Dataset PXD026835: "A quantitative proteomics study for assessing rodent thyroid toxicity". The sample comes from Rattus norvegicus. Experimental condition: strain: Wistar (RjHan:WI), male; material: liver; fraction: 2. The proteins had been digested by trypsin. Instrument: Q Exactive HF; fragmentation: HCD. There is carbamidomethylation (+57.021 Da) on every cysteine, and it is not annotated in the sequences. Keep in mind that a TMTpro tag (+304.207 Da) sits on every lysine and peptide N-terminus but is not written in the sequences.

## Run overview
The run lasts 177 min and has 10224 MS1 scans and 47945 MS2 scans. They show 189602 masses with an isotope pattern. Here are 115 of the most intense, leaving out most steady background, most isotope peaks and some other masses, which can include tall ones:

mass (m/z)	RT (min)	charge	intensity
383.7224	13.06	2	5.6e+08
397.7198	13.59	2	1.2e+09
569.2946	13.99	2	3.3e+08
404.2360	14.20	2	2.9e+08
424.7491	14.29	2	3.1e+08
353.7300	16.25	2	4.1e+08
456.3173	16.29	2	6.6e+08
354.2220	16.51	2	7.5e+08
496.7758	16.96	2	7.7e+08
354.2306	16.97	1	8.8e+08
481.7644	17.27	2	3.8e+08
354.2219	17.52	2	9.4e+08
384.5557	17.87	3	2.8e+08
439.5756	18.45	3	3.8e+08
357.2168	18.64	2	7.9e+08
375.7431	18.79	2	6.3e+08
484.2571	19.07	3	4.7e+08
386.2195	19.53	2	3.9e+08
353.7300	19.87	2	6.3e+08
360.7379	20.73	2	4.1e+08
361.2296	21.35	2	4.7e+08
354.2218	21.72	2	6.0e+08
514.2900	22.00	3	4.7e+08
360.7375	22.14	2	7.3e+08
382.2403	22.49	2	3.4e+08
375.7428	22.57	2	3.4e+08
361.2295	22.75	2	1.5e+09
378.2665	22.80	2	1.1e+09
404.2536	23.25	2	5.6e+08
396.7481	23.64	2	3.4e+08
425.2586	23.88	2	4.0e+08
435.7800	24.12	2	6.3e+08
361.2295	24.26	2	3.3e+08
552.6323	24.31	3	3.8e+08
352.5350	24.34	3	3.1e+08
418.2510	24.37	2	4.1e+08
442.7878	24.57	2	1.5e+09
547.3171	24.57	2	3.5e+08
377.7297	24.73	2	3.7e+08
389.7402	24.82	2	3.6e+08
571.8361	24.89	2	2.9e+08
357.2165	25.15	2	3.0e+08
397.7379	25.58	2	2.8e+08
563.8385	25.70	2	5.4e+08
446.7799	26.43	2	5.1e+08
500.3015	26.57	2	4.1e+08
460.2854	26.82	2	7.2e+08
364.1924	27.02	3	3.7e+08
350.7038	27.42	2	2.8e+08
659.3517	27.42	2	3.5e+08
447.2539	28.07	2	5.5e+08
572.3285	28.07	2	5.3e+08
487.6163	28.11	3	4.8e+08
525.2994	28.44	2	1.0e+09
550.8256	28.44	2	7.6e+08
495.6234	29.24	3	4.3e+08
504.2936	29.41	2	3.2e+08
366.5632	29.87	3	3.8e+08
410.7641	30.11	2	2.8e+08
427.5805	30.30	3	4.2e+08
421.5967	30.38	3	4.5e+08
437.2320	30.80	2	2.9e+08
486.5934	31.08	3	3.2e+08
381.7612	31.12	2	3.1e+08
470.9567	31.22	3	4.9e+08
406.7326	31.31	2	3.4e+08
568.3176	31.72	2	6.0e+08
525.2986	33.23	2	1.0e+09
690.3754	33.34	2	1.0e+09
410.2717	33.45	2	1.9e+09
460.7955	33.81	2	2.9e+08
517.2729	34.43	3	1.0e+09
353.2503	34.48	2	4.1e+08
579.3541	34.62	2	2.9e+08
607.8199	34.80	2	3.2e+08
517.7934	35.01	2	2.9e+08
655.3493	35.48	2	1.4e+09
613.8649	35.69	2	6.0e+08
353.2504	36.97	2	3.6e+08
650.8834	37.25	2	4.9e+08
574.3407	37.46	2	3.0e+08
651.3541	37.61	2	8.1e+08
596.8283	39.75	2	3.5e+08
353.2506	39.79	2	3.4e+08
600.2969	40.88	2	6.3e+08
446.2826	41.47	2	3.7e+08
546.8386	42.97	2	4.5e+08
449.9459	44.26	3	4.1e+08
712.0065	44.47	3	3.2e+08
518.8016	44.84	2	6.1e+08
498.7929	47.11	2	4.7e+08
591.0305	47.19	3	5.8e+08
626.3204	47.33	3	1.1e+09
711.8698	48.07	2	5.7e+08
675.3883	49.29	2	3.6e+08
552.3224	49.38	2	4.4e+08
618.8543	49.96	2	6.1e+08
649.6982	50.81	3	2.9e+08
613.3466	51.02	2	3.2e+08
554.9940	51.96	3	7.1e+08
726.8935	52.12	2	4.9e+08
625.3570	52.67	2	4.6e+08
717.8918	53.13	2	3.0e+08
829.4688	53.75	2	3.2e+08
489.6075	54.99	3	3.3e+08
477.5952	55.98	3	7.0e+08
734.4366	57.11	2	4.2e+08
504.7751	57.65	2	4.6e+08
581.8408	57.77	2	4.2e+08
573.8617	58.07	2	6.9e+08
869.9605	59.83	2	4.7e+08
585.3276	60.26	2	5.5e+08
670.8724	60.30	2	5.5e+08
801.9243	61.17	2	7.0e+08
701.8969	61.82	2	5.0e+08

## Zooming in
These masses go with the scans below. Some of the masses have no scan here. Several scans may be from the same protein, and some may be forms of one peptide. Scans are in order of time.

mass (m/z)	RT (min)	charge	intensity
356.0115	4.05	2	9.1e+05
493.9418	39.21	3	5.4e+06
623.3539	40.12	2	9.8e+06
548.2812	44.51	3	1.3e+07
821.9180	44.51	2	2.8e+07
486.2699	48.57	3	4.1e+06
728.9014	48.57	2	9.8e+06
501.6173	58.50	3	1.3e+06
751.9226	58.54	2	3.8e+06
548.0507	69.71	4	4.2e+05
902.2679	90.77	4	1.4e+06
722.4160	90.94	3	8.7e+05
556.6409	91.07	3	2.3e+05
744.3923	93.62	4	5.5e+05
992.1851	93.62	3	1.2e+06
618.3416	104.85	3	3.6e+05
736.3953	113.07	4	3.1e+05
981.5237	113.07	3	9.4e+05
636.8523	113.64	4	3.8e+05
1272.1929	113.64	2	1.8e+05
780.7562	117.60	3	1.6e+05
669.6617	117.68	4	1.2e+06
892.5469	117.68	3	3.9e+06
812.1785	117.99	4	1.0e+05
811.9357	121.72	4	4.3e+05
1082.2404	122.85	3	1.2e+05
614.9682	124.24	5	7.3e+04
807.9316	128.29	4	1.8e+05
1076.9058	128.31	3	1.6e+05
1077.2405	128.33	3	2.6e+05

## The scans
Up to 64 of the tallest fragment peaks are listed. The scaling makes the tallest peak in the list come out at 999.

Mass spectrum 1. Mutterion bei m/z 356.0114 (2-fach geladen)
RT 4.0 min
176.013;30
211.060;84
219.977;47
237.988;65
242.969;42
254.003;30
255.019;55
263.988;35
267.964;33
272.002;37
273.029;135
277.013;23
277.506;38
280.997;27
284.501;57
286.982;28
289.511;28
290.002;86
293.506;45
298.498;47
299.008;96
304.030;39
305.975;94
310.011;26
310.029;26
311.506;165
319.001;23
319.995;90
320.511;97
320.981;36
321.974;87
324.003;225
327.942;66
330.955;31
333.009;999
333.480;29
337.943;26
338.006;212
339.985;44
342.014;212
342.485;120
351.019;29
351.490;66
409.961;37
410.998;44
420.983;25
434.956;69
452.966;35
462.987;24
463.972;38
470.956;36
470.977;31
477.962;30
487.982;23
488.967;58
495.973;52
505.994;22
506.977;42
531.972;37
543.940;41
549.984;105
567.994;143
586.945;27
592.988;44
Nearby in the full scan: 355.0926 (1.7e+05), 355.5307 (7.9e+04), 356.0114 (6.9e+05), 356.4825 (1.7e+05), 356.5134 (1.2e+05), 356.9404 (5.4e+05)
Call: no peptide assigned

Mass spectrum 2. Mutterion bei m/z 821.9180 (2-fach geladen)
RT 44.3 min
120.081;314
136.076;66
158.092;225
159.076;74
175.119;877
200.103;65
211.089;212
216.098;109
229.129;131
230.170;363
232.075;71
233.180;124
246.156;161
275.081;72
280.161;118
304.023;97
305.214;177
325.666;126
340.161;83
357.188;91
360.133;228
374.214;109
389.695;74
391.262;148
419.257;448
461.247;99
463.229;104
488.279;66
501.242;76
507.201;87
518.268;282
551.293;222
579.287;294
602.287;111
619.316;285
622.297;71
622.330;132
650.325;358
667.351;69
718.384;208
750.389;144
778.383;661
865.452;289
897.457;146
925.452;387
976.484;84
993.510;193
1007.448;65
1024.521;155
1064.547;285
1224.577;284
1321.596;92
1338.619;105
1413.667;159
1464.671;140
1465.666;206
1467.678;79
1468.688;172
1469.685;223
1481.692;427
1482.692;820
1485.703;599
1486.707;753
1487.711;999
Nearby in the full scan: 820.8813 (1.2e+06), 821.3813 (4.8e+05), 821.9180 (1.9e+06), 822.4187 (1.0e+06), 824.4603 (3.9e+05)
Call: NCAQFVTGSQAR
Reliability: high
Runners-up: none
Peak annotations:
175.119: y(1)
246.156: y(2)
374.214: y(3)
461.247: y(4)
518.268: y(5)
619.316: y(6)
718.384: y(7)
865.452: y(8)
993.510: y(9)
1064.547: y(10)
1224.577: y(11)
419.257: b(1)
579.287: b(2)
650.325: b(3)
778.383: b(4)
925.452: b(5)
1024.521: b(6)
158.092: y(1)-NH3
229.129: y(2)-NH3
357.188: y(3)-NH3
501.242: y(5)-NH3
602.287: y(6)-NH3
976.484: y(9)-NH3
391.262: a(1)
551.293: a(2)
622.330: a(3)
750.389: a(4)
897.457: a(5)
159.076: int(TG)
200.103: int(AQ)
216.098: int(SQ)
232.075: int(CA)
360.133: int(CAQ)
507.201: int(CAQF)
120.081: immonium F
305.214: intact tag

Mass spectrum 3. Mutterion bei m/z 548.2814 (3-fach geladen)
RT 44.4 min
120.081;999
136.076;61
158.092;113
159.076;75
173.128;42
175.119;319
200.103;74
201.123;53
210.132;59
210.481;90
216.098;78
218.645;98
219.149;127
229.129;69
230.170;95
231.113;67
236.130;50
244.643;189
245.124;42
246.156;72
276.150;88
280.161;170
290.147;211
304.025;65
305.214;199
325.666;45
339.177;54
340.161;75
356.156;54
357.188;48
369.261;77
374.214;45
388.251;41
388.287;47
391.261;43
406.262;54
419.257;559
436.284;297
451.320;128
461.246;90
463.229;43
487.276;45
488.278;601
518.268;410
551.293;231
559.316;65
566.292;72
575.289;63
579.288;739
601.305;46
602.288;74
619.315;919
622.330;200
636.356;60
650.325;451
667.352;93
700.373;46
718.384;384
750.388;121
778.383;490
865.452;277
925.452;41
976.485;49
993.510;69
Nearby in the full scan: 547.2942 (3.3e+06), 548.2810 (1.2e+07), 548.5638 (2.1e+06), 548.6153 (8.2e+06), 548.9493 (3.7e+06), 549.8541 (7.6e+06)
Same neutral mass as scan 2, in a different charge state and at about the same time. Recurring here: that scan's y(2), y(3), y(4), y(5), y(6), y(7), y(8) and y(9).
Call: NCAQFVTGSQAR
Reliability: high
Runners-up: none
Peak annotations:
175.119: y(1)
246.156: y(2)
374.214: y(3)
461.246: y(4)
518.268: y(5)
619.315: y(6)
718.384: y(7)
865.452: y(8)
993.510: y(9)
419.257: b(1)
579.288: b(2)
650.325: b(3)
778.383: b(4)
925.452: b(5)
158.092: y(1)-NH3
229.129: y(2)-NH3
357.188: y(3)-NH3
601.305: y(6)-H2O
602.288: y(6)-NH3
700.373: y(7)-H2O
976.485: y(9)-NH3
391.261: a(1)
551.293: a(2)
622.330: a(3)
750.388: a(4)
159.076: int(TG)
173.128: int(VT-CO)
200.103: int(AQ)
201.123: int(VT)
216.098: int(SQ)
120.081: immonium F
305.214: intact tag

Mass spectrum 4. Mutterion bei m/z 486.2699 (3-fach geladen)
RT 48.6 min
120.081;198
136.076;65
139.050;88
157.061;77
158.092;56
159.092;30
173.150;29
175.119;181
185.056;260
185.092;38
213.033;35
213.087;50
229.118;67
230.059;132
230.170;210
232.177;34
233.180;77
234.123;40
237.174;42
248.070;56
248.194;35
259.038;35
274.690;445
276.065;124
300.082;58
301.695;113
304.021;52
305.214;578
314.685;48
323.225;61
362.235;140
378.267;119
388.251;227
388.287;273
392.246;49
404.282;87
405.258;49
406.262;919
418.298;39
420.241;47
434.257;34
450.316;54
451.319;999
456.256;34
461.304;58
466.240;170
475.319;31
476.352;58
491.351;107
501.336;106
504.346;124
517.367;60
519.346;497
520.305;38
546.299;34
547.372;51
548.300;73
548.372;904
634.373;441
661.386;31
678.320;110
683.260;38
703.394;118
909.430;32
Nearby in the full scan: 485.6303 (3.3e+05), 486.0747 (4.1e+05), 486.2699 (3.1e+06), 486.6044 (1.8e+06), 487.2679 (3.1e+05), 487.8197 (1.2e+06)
Call: TLDCDPK
Reliability: fairly high
Runners-up: none
Peak annotations:
451.319: y(1)
548.372: y(2)
274.690: y(2)++
406.262: b(1)
519.346: b(2)
634.373: b(3)
909.430: b(5)
501.336: b(2)-H2O
378.267: a(1)
491.351: a(2)
185.092: int(DP-CO)
213.087: int(DP)
229.118: int(LD)
248.070: int(DC-CO)
276.065: int(DC)
305.214: intact tag

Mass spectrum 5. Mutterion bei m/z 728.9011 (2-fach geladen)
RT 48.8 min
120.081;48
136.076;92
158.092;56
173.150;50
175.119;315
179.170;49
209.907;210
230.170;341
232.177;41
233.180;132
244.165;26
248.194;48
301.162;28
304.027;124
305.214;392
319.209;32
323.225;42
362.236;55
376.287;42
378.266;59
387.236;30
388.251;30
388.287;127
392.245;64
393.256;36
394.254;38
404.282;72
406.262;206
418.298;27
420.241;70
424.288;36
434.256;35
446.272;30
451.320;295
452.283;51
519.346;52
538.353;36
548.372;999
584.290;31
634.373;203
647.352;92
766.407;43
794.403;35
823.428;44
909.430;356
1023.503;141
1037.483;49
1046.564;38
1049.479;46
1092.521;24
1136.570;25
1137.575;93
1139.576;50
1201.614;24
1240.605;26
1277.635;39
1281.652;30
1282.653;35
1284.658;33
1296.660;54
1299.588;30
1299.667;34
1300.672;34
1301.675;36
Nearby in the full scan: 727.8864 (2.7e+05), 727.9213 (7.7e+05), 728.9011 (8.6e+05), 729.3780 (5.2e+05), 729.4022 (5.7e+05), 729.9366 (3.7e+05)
The same neutral mass as scan 4, in a different charge state and at about the same time. The peaks in common include scan 4's b(1), b(2), b(3), b(5), y(1) and y(2).
Call: TLDCDPK
Reliability: high
Runners-up: none
Peak annotations:
451.320: y(1)
548.372: y(2)
823.428: y(4)
406.262: b(1)
519.346: b(2)
634.373: b(3)
794.403: b(4)
909.430: b(5)
378.266: a(1)
766.407: a(4)
305.214: intact tag

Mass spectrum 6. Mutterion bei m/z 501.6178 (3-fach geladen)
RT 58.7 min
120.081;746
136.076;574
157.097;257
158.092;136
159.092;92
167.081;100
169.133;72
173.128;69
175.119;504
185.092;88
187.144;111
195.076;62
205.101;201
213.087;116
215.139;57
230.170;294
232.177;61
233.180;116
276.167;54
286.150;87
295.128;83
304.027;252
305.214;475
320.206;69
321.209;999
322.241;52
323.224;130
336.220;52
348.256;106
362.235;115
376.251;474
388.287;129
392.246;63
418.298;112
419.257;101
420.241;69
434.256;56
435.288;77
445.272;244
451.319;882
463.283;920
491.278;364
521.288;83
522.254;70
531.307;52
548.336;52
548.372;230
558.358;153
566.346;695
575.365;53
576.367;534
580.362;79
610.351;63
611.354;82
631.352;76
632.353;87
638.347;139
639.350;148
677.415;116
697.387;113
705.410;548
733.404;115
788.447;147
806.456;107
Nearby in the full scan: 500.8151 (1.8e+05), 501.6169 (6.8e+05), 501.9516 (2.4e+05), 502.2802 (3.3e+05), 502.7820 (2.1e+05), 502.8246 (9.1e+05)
Call: ASLETMDK
Reliability: high
Runners-up: none
Peak annotations:
451.319: y(1)
566.346: y(2)
697.387: y(3)
376.251: b(1)
463.283: b(2)
576.367: b(3)
705.410: b(4)
806.456: b(5)
548.336: y(2)-H2O
445.272: b(2)-H2O
558.358: b(3)-H2O
788.447: b(5)-H2O
348.256: a(1)
435.288: a(2)
548.372: a(3)
677.415: a(4)
305.214: intact tag

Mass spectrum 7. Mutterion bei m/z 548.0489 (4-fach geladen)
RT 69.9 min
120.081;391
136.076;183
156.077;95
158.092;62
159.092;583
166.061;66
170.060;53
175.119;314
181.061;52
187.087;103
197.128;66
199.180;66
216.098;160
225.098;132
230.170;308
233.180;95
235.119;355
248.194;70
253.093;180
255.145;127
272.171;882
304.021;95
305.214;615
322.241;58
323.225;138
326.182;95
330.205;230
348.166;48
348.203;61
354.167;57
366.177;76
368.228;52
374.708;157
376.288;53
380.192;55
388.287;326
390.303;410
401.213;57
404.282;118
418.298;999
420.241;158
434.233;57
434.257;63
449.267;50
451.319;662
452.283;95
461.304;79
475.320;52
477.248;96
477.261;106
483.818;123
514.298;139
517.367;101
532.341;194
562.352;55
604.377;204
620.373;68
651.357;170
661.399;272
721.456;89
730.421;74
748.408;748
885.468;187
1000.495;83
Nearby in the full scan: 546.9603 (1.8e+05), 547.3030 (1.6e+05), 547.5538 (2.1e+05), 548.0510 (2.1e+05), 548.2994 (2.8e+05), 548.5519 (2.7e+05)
Call: IWGSSQLIDHPHLEPR
Reliability: high
Runners-up: none
Peak annotations:
175.119: y(1)
272.171: y(2)
401.213: y(3)
514.298: y(4)
651.357: y(5)
326.182: y(5)++
748.408: y(6)
374.708: y(6)++
885.468: y(7)
1000.495: y(8)
418.298: b(1)
604.377: b(2)
661.399: b(3)
158.092: y(1)-NH3
255.145: y(2)-NH3
434.233: y(7)-H2O++
730.421: b(4)-H2O
390.303: a(1)
216.098: int(SQ)
225.098: int(DH-CO)
235.119: int(HP)
253.093: int(DH)
348.203: int(PHL)
366.177: int(IDH)
380.192: int(HLE)
477.248: int(PHLE)
159.092: immonium W
305.214: intact tag

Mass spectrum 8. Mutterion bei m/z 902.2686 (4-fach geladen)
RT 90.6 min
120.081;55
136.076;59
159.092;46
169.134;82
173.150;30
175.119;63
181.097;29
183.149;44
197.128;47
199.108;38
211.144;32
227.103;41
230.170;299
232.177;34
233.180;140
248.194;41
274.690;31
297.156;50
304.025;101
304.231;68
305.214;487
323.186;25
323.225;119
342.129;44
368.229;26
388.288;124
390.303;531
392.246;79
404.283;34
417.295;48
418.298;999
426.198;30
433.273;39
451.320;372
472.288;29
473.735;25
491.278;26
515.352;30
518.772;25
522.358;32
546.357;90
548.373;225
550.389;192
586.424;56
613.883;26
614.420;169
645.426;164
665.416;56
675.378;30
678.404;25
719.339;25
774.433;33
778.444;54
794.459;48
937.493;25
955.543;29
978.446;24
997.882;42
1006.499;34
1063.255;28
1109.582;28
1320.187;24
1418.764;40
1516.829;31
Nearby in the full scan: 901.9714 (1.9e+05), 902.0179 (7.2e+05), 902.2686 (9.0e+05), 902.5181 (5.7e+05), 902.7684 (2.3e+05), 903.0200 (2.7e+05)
Call: IPVPEDKYTALVDAEEKEDVK isolated at M+1
Reliability: high
Runners-up: none
Peak annotations:
451.320: y(1)
550.389: y(2)
665.416: y(3)
794.459: y(4)
613.883: y(5)++
678.404: y(6)++
778.444: y(8)++
997.882: y(18)+++
1063.255: y(20)+++
418.298: b(1)
515.352: b(2)
614.420: b(3)
955.543: b(6)
390.303: a(1)
586.424: a(3)
169.134: int(PV-CO)
197.128: int(PV)
199.108: int(PE-CO)
227.103: int(PE)
342.129: int(PED)
774.433: int(PEDK)
937.493: int(PEDKY)
136.076: immonium Y
305.214: intact tag

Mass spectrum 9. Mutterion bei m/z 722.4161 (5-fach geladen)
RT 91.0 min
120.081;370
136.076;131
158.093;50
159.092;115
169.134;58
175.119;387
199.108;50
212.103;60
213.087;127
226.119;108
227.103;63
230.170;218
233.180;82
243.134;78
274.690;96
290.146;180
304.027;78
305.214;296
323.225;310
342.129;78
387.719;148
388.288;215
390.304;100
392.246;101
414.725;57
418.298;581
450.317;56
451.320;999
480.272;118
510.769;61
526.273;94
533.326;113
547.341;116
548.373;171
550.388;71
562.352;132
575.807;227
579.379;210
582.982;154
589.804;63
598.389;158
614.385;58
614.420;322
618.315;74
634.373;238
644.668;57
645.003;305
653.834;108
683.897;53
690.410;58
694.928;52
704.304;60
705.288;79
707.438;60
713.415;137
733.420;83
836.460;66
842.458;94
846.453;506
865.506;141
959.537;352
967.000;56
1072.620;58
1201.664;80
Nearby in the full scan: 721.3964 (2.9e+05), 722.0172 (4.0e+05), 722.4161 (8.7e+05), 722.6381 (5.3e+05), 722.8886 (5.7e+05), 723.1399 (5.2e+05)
Call: IPVPEDKYTALVDAEEKEDVK isolated at M+3
Reliability: low
Runners-up: none
Peak annotations:
451.320: y(1)
550.388: y(2)
418.298: b(1)
614.420: b(3)
390.304: a(1)
342.129: int(PED)
136.076: immonium Y
305.214: intact tag

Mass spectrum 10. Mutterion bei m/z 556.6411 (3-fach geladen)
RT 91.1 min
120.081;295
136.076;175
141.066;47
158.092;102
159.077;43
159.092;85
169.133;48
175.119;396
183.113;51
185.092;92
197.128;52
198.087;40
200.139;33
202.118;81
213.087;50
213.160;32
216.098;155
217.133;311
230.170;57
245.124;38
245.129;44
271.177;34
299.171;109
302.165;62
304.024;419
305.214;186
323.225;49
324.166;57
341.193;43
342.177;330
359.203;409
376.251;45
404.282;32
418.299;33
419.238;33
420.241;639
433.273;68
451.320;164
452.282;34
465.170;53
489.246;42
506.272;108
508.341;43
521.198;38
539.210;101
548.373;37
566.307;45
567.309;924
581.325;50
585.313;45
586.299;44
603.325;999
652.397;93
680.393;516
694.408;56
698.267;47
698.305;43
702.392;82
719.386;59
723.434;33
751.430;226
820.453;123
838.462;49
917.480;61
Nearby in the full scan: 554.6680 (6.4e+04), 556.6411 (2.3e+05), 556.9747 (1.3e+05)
Call: N[+0.9840]FLASQVPFPSR
Reliability: high
Runners-up: none
Peak annotations:
175.119: y(1)
359.203: y(3)
506.272: y(4)
603.325: y(5)
302.165: y(5)++
702.392: y(6)
917.480: y(8)
420.241: b(1)
567.309: b(2)
680.393: b(3)
751.430: b(4)
838.462: b(5)
158.092: y(1)-NH3
245.124: y(2)-NH3
341.193: y(3)-H2O
342.177: y(3)-NH3
489.246: y(4)-NH3
245.129: y(4)-NH3++
585.313: y(5)-H2O
586.299: y(5)-NH3
820.453: b(5)-H2O
652.397: a(3)
723.434: a(4)
141.066: int(AS-H2O)
159.077: int(AS)
169.133: int(VP-CO)
185.092: int(PS)
197.128: int(VP)
198.087: int(SQ-H2O)
216.098: int(SQ)
120.081: immonium F
305.214: intact tag

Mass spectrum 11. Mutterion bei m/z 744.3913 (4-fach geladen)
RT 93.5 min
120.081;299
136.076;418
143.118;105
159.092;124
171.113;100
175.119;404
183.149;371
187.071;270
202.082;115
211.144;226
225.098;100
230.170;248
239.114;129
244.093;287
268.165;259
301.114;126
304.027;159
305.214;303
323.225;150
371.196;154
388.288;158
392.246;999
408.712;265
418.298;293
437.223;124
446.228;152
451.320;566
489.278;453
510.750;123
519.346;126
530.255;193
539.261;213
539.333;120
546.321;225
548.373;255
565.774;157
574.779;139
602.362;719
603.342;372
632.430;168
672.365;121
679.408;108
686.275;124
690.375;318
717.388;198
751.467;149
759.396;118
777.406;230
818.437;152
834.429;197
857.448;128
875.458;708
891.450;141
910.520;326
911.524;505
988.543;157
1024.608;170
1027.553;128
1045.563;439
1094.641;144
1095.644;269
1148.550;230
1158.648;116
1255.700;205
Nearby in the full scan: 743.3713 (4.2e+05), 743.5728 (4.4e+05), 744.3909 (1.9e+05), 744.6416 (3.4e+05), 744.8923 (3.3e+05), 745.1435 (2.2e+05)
Call: SPGGSSGGEGALIGSGGSPLGLGTDIGGSIR
Reliability: high
Runners-up: none
Peak annotations:
175.119: y(1)
489.278: y(5)
602.362: y(6)
717.388: y(7)
818.437: y(8)
875.458: y(9)
988.543: y(10)
1045.563: y(11)
1158.648: y(12)
1255.700: y(13)
392.246: b(1)
546.321: b(3)
603.342: b(4)
690.375: b(5)
777.406: b(6)
834.429: b(7)
891.450: b(8)
1148.550: b(11)
1027.553: y(11)-H2O
672.365: b(5)-H2O
759.396: b(6)-H2O
143.118: int(IG-CO)
171.113: int(IG)
183.149: int(PL-CO)
187.071: int(GE)
202.082: int(GGS)
211.144: int(PL)
244.093: int(GGE)
268.165: int(PLG)
301.114: int(GGEG)
371.196: int(EGAL)
305.214: intact tag

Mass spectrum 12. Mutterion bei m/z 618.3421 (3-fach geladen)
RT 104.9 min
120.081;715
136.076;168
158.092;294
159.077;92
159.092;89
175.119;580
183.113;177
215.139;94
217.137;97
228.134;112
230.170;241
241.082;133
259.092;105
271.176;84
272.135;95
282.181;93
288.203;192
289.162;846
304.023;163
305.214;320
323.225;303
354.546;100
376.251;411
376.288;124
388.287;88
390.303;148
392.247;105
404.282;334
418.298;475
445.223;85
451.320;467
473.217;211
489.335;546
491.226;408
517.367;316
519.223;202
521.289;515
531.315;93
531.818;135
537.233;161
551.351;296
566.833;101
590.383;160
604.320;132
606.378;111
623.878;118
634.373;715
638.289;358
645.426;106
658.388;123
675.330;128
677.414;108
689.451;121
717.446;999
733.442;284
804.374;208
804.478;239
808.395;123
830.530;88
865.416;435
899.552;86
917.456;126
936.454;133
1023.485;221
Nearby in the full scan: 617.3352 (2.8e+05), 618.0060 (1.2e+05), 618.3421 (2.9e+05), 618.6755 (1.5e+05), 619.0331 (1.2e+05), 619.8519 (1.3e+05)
Call: ALEVLSAGGLFSDGGR
Reliability: high
Runners-up: none
Peak annotations:
175.119: y(1)
289.162: y(3)
638.289: y(6)
808.395: y(8)
865.416: y(9)
936.454: y(10)
1023.485: y(11)
376.251: b(1)
489.335: b(2)
717.446: b(4)
830.530: b(5)
158.092: y(1)-NH3
272.135: y(3)-NH3
899.552: b(6)-H2O
590.383: a(3)
689.451: a(4)
159.077: int(SA)
228.134: int(GGL)
120.081: immonium F
305.214: intact tag

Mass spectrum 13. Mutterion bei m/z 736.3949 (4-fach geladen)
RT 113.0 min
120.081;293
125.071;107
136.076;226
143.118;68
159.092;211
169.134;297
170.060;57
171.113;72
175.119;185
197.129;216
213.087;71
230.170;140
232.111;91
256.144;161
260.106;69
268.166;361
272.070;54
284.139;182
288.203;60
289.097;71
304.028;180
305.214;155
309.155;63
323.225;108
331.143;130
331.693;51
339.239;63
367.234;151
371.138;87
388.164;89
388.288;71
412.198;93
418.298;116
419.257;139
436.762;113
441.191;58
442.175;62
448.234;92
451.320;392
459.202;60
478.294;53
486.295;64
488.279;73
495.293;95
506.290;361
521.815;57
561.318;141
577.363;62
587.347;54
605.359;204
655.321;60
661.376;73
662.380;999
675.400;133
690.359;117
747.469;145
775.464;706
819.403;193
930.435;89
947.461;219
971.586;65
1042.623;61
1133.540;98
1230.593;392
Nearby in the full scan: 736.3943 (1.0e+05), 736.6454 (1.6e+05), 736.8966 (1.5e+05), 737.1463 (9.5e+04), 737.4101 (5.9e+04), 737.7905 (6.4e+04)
Call: NSVGLPVAVQCVALPWQEELCLR
Reliability: high
Runners-up: none
Peak annotations:
175.119: y(1)
288.203: y(2)
448.234: y(3)
561.318: y(4)
690.359: y(5)
819.403: y(6)
947.461: y(7)
1133.540: y(8)
1230.593: y(9)
419.257: b(1)
506.290: b(2)
605.359: b(3)
662.380: b(4)
775.464: b(5)
971.586: b(7)
1042.623: b(8)
930.435: y(7)-NH3
488.279: b(2)-H2O
587.347: b(3)-H2O
478.294: a(2)
577.363: a(3)
747.469: a(5)
143.118: int(GL-CO)
169.134: int(PV-CO)
171.113: int(GL)
197.129: int(PV)
232.111: int(CV-CO)
256.144: int(PW-CO)
260.106: int(CV)
268.166: int(GLP)
284.139: int(PW)
289.097: int(QC)
331.143: int(CVA)
367.234: int(VGLP)
388.164: int(VQC)
412.198: int(PWQ)
459.202: int(AVQC)
495.293: int(PVAVQ)
655.321: int(PVAVQC)
159.092: immonium W
305.214: intact tag

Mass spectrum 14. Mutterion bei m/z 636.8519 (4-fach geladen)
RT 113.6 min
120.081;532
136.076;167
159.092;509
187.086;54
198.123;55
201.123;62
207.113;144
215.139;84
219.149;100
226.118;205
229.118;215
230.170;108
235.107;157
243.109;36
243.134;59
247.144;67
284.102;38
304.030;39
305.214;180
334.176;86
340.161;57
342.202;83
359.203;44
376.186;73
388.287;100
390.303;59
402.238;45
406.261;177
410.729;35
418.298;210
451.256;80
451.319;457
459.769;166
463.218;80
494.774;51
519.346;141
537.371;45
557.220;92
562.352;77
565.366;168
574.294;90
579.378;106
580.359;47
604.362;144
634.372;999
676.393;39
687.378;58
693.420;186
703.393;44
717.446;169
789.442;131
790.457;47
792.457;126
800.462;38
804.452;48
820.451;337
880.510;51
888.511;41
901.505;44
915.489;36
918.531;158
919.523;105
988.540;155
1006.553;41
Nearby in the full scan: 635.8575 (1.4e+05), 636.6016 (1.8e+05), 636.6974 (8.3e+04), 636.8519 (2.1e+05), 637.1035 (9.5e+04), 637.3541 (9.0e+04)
Call: TIDWVSFVEIMPQNQK isolated at M+1
Reliability: high
Runners-up: none
Peak annotations:
451.319: y(1)
579.378: y(2)
693.420: y(3)
918.531: y(5)
459.769: y(5)++
406.261: b(1)
519.346: b(2)
634.372: b(3)
820.451: b(4)
919.523: b(5)
1006.553: b(6)
562.352: y(2)-NH3
676.393: y(3)-NH3
804.452: y(4)-NH3
451.256: y(5)-NH3++
687.378: y(9)-NH3++
901.505: b(5)-H2O
988.540: b(6)-H2O
792.457: a(4)
198.123: int(PQ-CO)
201.123: int(ID-CO)
207.113: int(SF-CO)
215.139: int(EI-CO)
219.149: int(FV-CO)
226.118: int(PQ)
229.118: int(ID)
235.107: int(SF)
243.109: int(QN)
243.134: int(EI)
247.144: int(FV)
334.176: int(VSF)
340.161: int(PQN)
342.202: int(VEI)
376.186: int(FVE)
463.218: int(SFVE)
120.081: immonium F
159.092: immonium W
305.214: intact tag

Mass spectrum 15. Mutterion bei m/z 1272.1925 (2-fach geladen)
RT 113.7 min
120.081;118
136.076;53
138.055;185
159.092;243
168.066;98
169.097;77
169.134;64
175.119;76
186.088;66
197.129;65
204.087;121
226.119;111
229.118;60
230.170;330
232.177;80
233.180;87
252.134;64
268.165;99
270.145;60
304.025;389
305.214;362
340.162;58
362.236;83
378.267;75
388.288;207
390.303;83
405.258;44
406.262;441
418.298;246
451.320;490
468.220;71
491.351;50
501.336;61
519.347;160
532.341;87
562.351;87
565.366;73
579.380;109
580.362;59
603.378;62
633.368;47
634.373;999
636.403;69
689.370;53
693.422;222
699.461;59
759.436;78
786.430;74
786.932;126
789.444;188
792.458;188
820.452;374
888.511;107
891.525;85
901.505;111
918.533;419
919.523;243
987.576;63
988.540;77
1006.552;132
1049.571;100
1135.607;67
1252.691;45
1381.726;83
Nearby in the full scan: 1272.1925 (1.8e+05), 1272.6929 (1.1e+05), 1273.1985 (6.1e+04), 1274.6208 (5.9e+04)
Call: TIDWVSFVEIMPQNQK
Reliability: high
Runners-up: none
Peak annotations:
451.320: y(1)
579.380: y(2)
693.422: y(3)
918.533: y(5)
1049.571: y(6)
406.262: b(1)
519.347: b(2)
634.373: b(3)
820.452: b(4)
919.523: b(5)
1006.552: b(6)
1252.691: b(8)
1381.726: b(9)
562.351: y(2)-NH3
501.336: b(2)-H2O
901.505: b(5)-H2O
988.540: b(6)-H2O
1135.607: b(7)-H2O
378.267: a(1)
491.351: a(2)
792.458: a(4)
891.525: a(5)
226.119: int(PQ)
229.118: int(ID)
340.162: int(PQN)
468.220: int(PQNQ)
120.081: immonium F
159.092: immonium W
305.214: intact tag

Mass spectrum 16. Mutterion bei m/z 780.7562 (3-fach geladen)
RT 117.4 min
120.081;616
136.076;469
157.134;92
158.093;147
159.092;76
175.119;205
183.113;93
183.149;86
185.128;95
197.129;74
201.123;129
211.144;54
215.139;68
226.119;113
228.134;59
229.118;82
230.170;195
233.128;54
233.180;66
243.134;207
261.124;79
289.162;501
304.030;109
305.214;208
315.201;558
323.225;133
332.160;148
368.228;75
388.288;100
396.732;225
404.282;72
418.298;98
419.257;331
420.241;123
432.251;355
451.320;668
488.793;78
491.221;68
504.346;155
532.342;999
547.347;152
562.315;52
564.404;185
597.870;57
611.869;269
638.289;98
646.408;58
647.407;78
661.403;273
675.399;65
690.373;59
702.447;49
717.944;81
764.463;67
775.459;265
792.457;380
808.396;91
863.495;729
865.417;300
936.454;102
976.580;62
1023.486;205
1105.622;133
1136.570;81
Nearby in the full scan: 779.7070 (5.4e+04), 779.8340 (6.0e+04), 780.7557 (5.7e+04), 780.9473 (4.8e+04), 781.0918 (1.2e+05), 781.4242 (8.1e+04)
Compared with scan 12, the neutral mass is about 487.24 Da heavier. Shared peaks include scan 12's y(1), y(3), y(6), y(8), y(9), y(10) and y(11). Shifted by that mass: that scan's b(1) to 863.495 (b(5) here), b(2) to 976.580 (b(6) here).
Call: NIPYALEVLSAGGLFSDGGR
Reliability: high
Runners-up: none
Peak annotations:
175.119: y(1)
289.162: y(3)
491.221: y(5)
638.289: y(6)
808.396: y(8)
865.417: y(9)
936.454: y(10)
1023.486: y(11)
1136.570: y(12)
419.257: b(1)
532.342: b(2)
792.457: b(4)
863.495: b(5)
976.580: b(6)
1105.622: b(7)
158.093: y(1)-NH3
504.346: a(2)
764.463: a(4)
157.134: int(AL-CO)
183.113: int(LS-H2O)
183.149: int(IP-CO)
185.128: int(AL)
201.123: int(LS)
211.144: int(IP)
215.139: int(LE-CO)
228.134: int(GGL)
229.118: int(EV)
233.128: int(PY-CO)
243.134: int(LE)
261.124: int(PY)
332.160: int(PYA)
120.081: immonium F
136.076: immonium Y
305.214: intact tag

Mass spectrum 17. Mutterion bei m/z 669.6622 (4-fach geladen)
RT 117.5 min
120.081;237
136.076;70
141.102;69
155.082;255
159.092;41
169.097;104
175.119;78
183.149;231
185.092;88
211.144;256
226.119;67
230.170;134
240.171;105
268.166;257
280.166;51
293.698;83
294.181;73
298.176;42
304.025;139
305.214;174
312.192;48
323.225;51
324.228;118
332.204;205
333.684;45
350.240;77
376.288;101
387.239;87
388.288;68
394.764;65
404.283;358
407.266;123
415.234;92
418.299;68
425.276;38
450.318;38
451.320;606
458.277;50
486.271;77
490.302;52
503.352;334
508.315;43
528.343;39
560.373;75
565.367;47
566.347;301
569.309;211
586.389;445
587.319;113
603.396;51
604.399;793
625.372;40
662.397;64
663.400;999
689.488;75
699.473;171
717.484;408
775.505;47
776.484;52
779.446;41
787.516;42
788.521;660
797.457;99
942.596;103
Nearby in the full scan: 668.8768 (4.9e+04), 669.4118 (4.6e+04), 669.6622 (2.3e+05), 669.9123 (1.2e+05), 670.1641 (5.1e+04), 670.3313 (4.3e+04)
Call: VVTIAPGLFATPLLTTLPDK
Reliability: high
Runners-up: none
Peak annotations:
451.320: y(1)
566.347: y(2)
663.400: y(3)
332.204: y(3)++
776.484: y(4)
404.283: b(1)
503.352: b(2)
604.399: b(3)
717.484: b(4)
788.521: b(5)
942.596: b(7)
586.389: b(3)-H2O
699.473: b(4)-H2O
376.288: a(1)
689.488: a(4)
141.102: int(AP-CO)
155.082: int(PG)
169.097: int(AP)
183.149: int(PL-CO)
211.144: int(PL)
226.119: int(APG)
268.166: int(PGL)
294.181: int(TPL-H2O)
312.192: int(TPL)
324.228: int(PLL)
415.234: int(PGLF)
425.276: int(TPLL)
486.271: int(PGLFA)
587.319: int(PGLFAT)
120.081: immonium F
305.214: intact tag

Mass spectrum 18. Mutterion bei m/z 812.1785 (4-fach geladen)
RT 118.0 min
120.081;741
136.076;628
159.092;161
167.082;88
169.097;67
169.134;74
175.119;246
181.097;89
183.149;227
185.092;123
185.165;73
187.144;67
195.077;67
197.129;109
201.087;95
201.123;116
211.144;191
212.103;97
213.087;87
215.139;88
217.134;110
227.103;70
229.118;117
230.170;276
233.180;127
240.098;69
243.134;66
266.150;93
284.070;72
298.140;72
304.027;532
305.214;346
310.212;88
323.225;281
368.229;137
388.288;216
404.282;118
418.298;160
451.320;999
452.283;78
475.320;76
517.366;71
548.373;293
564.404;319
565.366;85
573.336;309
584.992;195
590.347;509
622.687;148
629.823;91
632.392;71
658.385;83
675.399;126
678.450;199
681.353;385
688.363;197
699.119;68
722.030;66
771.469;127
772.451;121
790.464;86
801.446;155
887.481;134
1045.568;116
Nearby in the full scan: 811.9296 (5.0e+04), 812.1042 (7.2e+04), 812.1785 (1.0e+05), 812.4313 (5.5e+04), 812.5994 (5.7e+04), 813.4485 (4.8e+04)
Call: LGDPAEYAHLVQM[+15.9949]VIENPFLN[+0.9840]GEVIR
Reliability: fairly high
Runners-up: none
Peak annotations:
175.119: y(1)
573.336: y(5)
688.363: y(6)
801.446: y(7)
1045.568: y(9)
418.298: b(1)
475.320: b(2)
590.347: b(3)
887.481: b(6)
629.823: b(9)++
298.140: int(PAE)
120.081: immonium F
136.076: immonium Y
305.214: intact tag

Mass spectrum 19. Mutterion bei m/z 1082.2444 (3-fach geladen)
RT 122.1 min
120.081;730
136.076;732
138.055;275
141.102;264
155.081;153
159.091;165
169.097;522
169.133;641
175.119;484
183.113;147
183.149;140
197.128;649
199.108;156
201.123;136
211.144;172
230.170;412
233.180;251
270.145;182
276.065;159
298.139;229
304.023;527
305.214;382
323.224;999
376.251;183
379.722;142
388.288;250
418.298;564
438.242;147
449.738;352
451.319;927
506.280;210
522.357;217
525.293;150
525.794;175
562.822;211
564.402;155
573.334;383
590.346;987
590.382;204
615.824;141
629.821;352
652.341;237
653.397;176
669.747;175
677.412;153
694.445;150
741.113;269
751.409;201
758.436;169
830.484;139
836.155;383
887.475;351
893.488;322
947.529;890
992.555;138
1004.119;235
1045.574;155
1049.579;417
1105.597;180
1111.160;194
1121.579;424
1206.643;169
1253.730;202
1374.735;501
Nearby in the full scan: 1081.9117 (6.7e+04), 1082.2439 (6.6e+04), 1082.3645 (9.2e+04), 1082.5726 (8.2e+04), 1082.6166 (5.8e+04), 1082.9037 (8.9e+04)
Relative to scan 18, the neutral mass is about 0.97 Da lighter. The peaks in common include that scan's b(1), b(3), b(6), b(9)++, y(1) and y(5).
Call: LGDPAEYAHLVQM[+15.9949]VIENPFLNGEVIR
Reliability: fairly high
Runners-up: none
Peak annotations:
175.119: y(1)
573.334: y(5)
947.529: y(8)
418.298: b(1)
590.346: b(3)
758.436: b(5)
887.475: b(6)
1121.579: b(8)
629.821: b(9)++
298.139: int(PAE)
120.081: immonium F
136.076: immonium Y
305.214: intact tag

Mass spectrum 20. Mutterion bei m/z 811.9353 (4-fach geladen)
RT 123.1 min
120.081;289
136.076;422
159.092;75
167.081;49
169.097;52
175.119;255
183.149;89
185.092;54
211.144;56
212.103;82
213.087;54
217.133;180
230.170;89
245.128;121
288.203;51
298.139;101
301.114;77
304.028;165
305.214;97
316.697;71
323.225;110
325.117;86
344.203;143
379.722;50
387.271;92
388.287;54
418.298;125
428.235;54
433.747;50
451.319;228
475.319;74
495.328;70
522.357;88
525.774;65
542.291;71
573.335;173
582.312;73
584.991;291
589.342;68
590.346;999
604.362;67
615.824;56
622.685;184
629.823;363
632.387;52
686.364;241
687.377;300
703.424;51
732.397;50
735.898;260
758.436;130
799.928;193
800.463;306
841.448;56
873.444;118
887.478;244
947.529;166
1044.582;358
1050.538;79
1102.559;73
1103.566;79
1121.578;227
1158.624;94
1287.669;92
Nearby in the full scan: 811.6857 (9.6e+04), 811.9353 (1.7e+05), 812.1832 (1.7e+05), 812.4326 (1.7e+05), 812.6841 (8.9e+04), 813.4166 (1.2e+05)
The same neutral mass as scan 19, at another charge. Shared peaks include scan 19's b(3), b(5), b(6), b(8), b(9)++, y(1), y(5) and y(8).
Call: LGDPAEYAHLVQM[+15.9949]VIENPFLNGEVIR
Reliability: fairly high
Runners-up: none
Peak annotations:
175.119: y(1)
288.203: y(2)
387.271: y(3)
573.335: y(5)
687.377: y(6)
800.463: y(7)
947.529: y(8)
1044.582: y(9)
1158.624: y(10)
1287.669: y(11)
732.397: y(19)+++
418.298: b(1)
475.319: b(2)
590.346: b(3)
758.436: b(5)
887.478: b(6)
1050.538: b(7)
1121.578: b(8)
629.823: b(9)++
686.364: b(10)++
735.898: b(11)++
799.928: b(12)++
873.444: b(13)++
1103.566: b(8)-H2O
169.097: int(PA)
185.092: int(DP-CO)
212.103: int(NP)
213.087: int(DP)
217.133: int(PF-CO)
245.128: int(PF)
298.139: int(PAE)
301.114: int(NGE)
120.081: immonium F
136.076: immonium Y
305.214: intact tag

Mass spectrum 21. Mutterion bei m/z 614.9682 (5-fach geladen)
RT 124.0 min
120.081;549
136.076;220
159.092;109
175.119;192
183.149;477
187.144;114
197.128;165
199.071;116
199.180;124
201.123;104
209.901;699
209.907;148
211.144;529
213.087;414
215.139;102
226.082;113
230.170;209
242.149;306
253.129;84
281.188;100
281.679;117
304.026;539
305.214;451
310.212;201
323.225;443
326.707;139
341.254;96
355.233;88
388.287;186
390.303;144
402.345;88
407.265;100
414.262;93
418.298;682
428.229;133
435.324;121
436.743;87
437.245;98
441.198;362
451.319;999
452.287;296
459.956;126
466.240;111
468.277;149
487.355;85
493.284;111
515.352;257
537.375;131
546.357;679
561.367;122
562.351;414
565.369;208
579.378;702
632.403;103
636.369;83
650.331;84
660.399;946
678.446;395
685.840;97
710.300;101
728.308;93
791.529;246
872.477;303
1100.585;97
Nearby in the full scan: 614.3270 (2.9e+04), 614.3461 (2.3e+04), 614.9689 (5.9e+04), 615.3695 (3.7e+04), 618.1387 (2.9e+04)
Call: LQNPDLDSEALLTLPLLQLVQK isolated at M+1
Reliability: fairly high
Runners-up: none
Peak annotations:
451.319: y(1)
579.378: y(2)
678.446: y(3)
791.529: y(4)
418.298: b(1)
546.357: b(2)
660.399: b(3)
872.477: b(5)
1100.585: b(7)
561.367: y(2)-H2O
562.351: y(2)-NH3
281.679: y(2)-NH3++
390.303: a(1)
632.403: a(3)
355.233: int(LLQ)
441.198: int(PDLD)
452.287: int(PLLQ)
565.369: int(PLLQL)
305.214: intact tag

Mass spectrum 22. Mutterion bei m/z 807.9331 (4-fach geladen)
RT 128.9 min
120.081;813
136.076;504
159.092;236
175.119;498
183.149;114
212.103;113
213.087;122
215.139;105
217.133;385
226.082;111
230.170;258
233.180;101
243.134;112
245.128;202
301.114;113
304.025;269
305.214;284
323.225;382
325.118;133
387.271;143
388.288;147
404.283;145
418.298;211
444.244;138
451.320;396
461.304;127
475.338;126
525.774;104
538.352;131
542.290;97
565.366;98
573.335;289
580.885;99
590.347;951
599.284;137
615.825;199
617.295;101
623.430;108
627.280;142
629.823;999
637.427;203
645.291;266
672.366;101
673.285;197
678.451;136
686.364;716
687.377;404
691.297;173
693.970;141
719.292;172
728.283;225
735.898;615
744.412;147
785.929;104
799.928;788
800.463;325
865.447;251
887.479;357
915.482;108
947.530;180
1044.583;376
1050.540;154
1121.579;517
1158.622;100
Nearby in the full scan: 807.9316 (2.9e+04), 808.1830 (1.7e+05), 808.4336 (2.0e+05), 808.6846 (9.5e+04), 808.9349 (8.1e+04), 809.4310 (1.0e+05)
Against scan 19, this peptide measures about 16.01 Da lighter. Shared peaks include scan 19's b(1), b(3), b(6), b(8), b(9)++, y(1), y(5) and y(8).
Call: LGDPAEYAHLVQMVIENPFLNGEVIR
Reliability: high
Runners-up: none
Peak annotations:
175.119: y(1)
387.271: y(3)
573.335: y(5)
687.377: y(6)
800.463: y(7)
947.530: y(8)
1044.583: y(9)
1158.622: y(10)
418.298: b(1)
590.347: b(3)
887.479: b(6)
1050.540: b(7)
1121.579: b(8)
629.823: b(9)++
686.364: b(10)++
735.898: b(11)++
799.928: b(12)++
865.447: b(13)++
212.103: int(NP)
213.087: int(DP)
215.139: int(IE-CO)
217.133: int(PF-CO)
243.134: int(IE)
245.128: int(PF)
301.114: int(NGE)
120.081: immonium F
136.076: immonium Y
305.214: intact tag

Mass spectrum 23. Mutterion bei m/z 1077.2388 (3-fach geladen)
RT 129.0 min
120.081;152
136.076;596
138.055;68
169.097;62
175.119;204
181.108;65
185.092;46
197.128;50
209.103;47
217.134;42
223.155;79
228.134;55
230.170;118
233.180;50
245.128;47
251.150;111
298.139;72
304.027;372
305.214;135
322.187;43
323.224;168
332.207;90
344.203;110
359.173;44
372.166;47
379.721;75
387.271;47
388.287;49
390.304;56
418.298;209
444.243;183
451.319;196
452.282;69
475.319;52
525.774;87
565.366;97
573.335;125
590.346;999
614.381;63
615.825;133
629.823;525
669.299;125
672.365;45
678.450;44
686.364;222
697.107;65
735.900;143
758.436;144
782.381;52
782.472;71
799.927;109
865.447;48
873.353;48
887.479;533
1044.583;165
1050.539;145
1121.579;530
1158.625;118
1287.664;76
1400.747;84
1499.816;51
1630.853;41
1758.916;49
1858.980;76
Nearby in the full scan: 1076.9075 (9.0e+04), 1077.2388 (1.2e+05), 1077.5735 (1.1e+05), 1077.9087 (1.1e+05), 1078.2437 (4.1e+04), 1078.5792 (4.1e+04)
Call: LGDPAEYAHLVQMVIENPFLNGEVIR isolated at M+1
Reliability: high
Runners-up: none
Peak annotations:
175.119: y(1)
387.271: y(3)
573.335: y(5)
1044.583: y(9)
1158.625: y(10)
1287.664: y(11)
1400.747: y(12)
1499.816: y(13)
1630.853: y(14)
1758.916: y(15)
418.298: b(1)
475.319: b(2)
590.346: b(3)
758.436: b(5)
887.479: b(6)
1050.539: b(7)
1121.579: b(8)
629.823: b(9)++
686.364: b(10)++
735.900: b(11)++
799.927: b(12)++
865.447: b(13)++
390.304: a(1)
169.097: int(PA)
181.108: int(AH-CO)
209.103: int(AH)
217.134: int(PF-CO)
223.155: int(HL-CO)
228.134: int(VQ)
245.128: int(PF)
251.150: int(HL)
298.139: int(PAE)
322.187: int(AHL)
359.173: int(VQM)
372.166: int(YAH)
669.299: int(PAEYAH)
120.081: immonium F
136.076: immonium Y
305.214: intact tag

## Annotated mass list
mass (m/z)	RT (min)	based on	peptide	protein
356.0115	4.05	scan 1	no label	-
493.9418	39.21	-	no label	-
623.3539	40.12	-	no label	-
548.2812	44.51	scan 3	NCAQFVTGSQAR	Atp5pd
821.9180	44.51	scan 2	NCAQFVTGSQAR	Atp5pd
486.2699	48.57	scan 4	TLDCDPK	Glul
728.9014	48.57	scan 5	TLDCDPK	Glul
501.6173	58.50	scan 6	ASLETMDK	Faah
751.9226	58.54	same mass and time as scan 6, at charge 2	ASLETMDK	Faah
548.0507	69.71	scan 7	IWGSSQLIDHPHLEPR	Ptpa
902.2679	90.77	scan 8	IPVPEDKYTALVDAEEKEDVK isolated at M+1	Atp5pd
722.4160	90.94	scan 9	IPVPEDKYTALVDAEEKEDVK isolated at M+3 (uncertain)	Atp5pd, if the peptide is right
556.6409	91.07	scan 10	N[+0.9840]FLASQVPFPSR	Hsd17b10
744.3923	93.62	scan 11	SPGGSSGGEGALIGSGGSPLGLGTDIGGSIR	Faah
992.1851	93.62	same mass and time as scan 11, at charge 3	SPGGSSGGEGALIGSGGSPLGLGTDIGGSIR	Faah
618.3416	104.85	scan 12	ALEVLSAGGLFSDGGR	Faah
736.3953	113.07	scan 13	NSVGLPVAVQCVALPWQEELCLR	Faah
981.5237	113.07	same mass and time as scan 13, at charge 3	NSVGLPVAVQCVALPWQEELCLR	Faah
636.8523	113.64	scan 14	TIDWVSFVEIMPQNQK isolated at M+1	Atp5pd
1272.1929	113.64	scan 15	TIDWVSFVEIMPQNQK	Atp5pd
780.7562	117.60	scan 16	NIPYALEVLSAGGLFSDGGR	Faah
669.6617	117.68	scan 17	VVTIAPGLFATPLLTTLPDK	Hsd17b10
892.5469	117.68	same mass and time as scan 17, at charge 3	VVTIAPGLFATPLLTTLPDK	Hsd17b10
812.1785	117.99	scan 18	LGDPAEYAHLVQM[+15.9949]VIENPFLN[+0.9840]GEVIR	Hsd17b10
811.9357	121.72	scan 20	LGDPAEYAHLVQM[+15.9949]VIENPFLNGEVIR	Hsd17b10
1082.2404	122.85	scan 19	LGDPAEYAHLVQM[+15.9949]VIENPFLNGEVIR	Hsd17b10
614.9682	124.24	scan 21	LQNPDLDSEALLTLPLLQLVQK isolated at M+1	Faah
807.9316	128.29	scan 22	LGDPAEYAHLVQMVIENPFLNGEVIR	Hsd17b10
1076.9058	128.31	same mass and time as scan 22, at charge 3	LGDPAEYAHLVQMVIENPFLNGEVIR	Hsd17b10
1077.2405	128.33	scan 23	LGDPAEYAHLVQMVIENPFLNGEVIR isolated at M+1	Hsd17b10

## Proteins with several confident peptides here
- Scans 2, 3, 8, 14 and 15: 3 peptides of ATP synthase peripheral stalk subunit d, mitochondrial (Atp5pd, P31399). These scans cover residues 10-25 and 79-111 of its 161 residues. Scan 9 may belong here too.
- Scans 6, 11, 12, 13, 16 and 21: 6 peptides of Fatty-acid amide hydrolase 1 (Faah, P97612). These scans cover residues 50-57, 64-85, 213-243, 367-386 and 541-563 of its 579 residues.
- Scans 10, 17, 18, 19, 20, 22 and 23: 3 peptides of 3-hydroxyacyl-CoA dehydrogenase type-2 (Hsd17b10, O70351). These scans cover residues 193-212 and 215-252 of its 261 residues.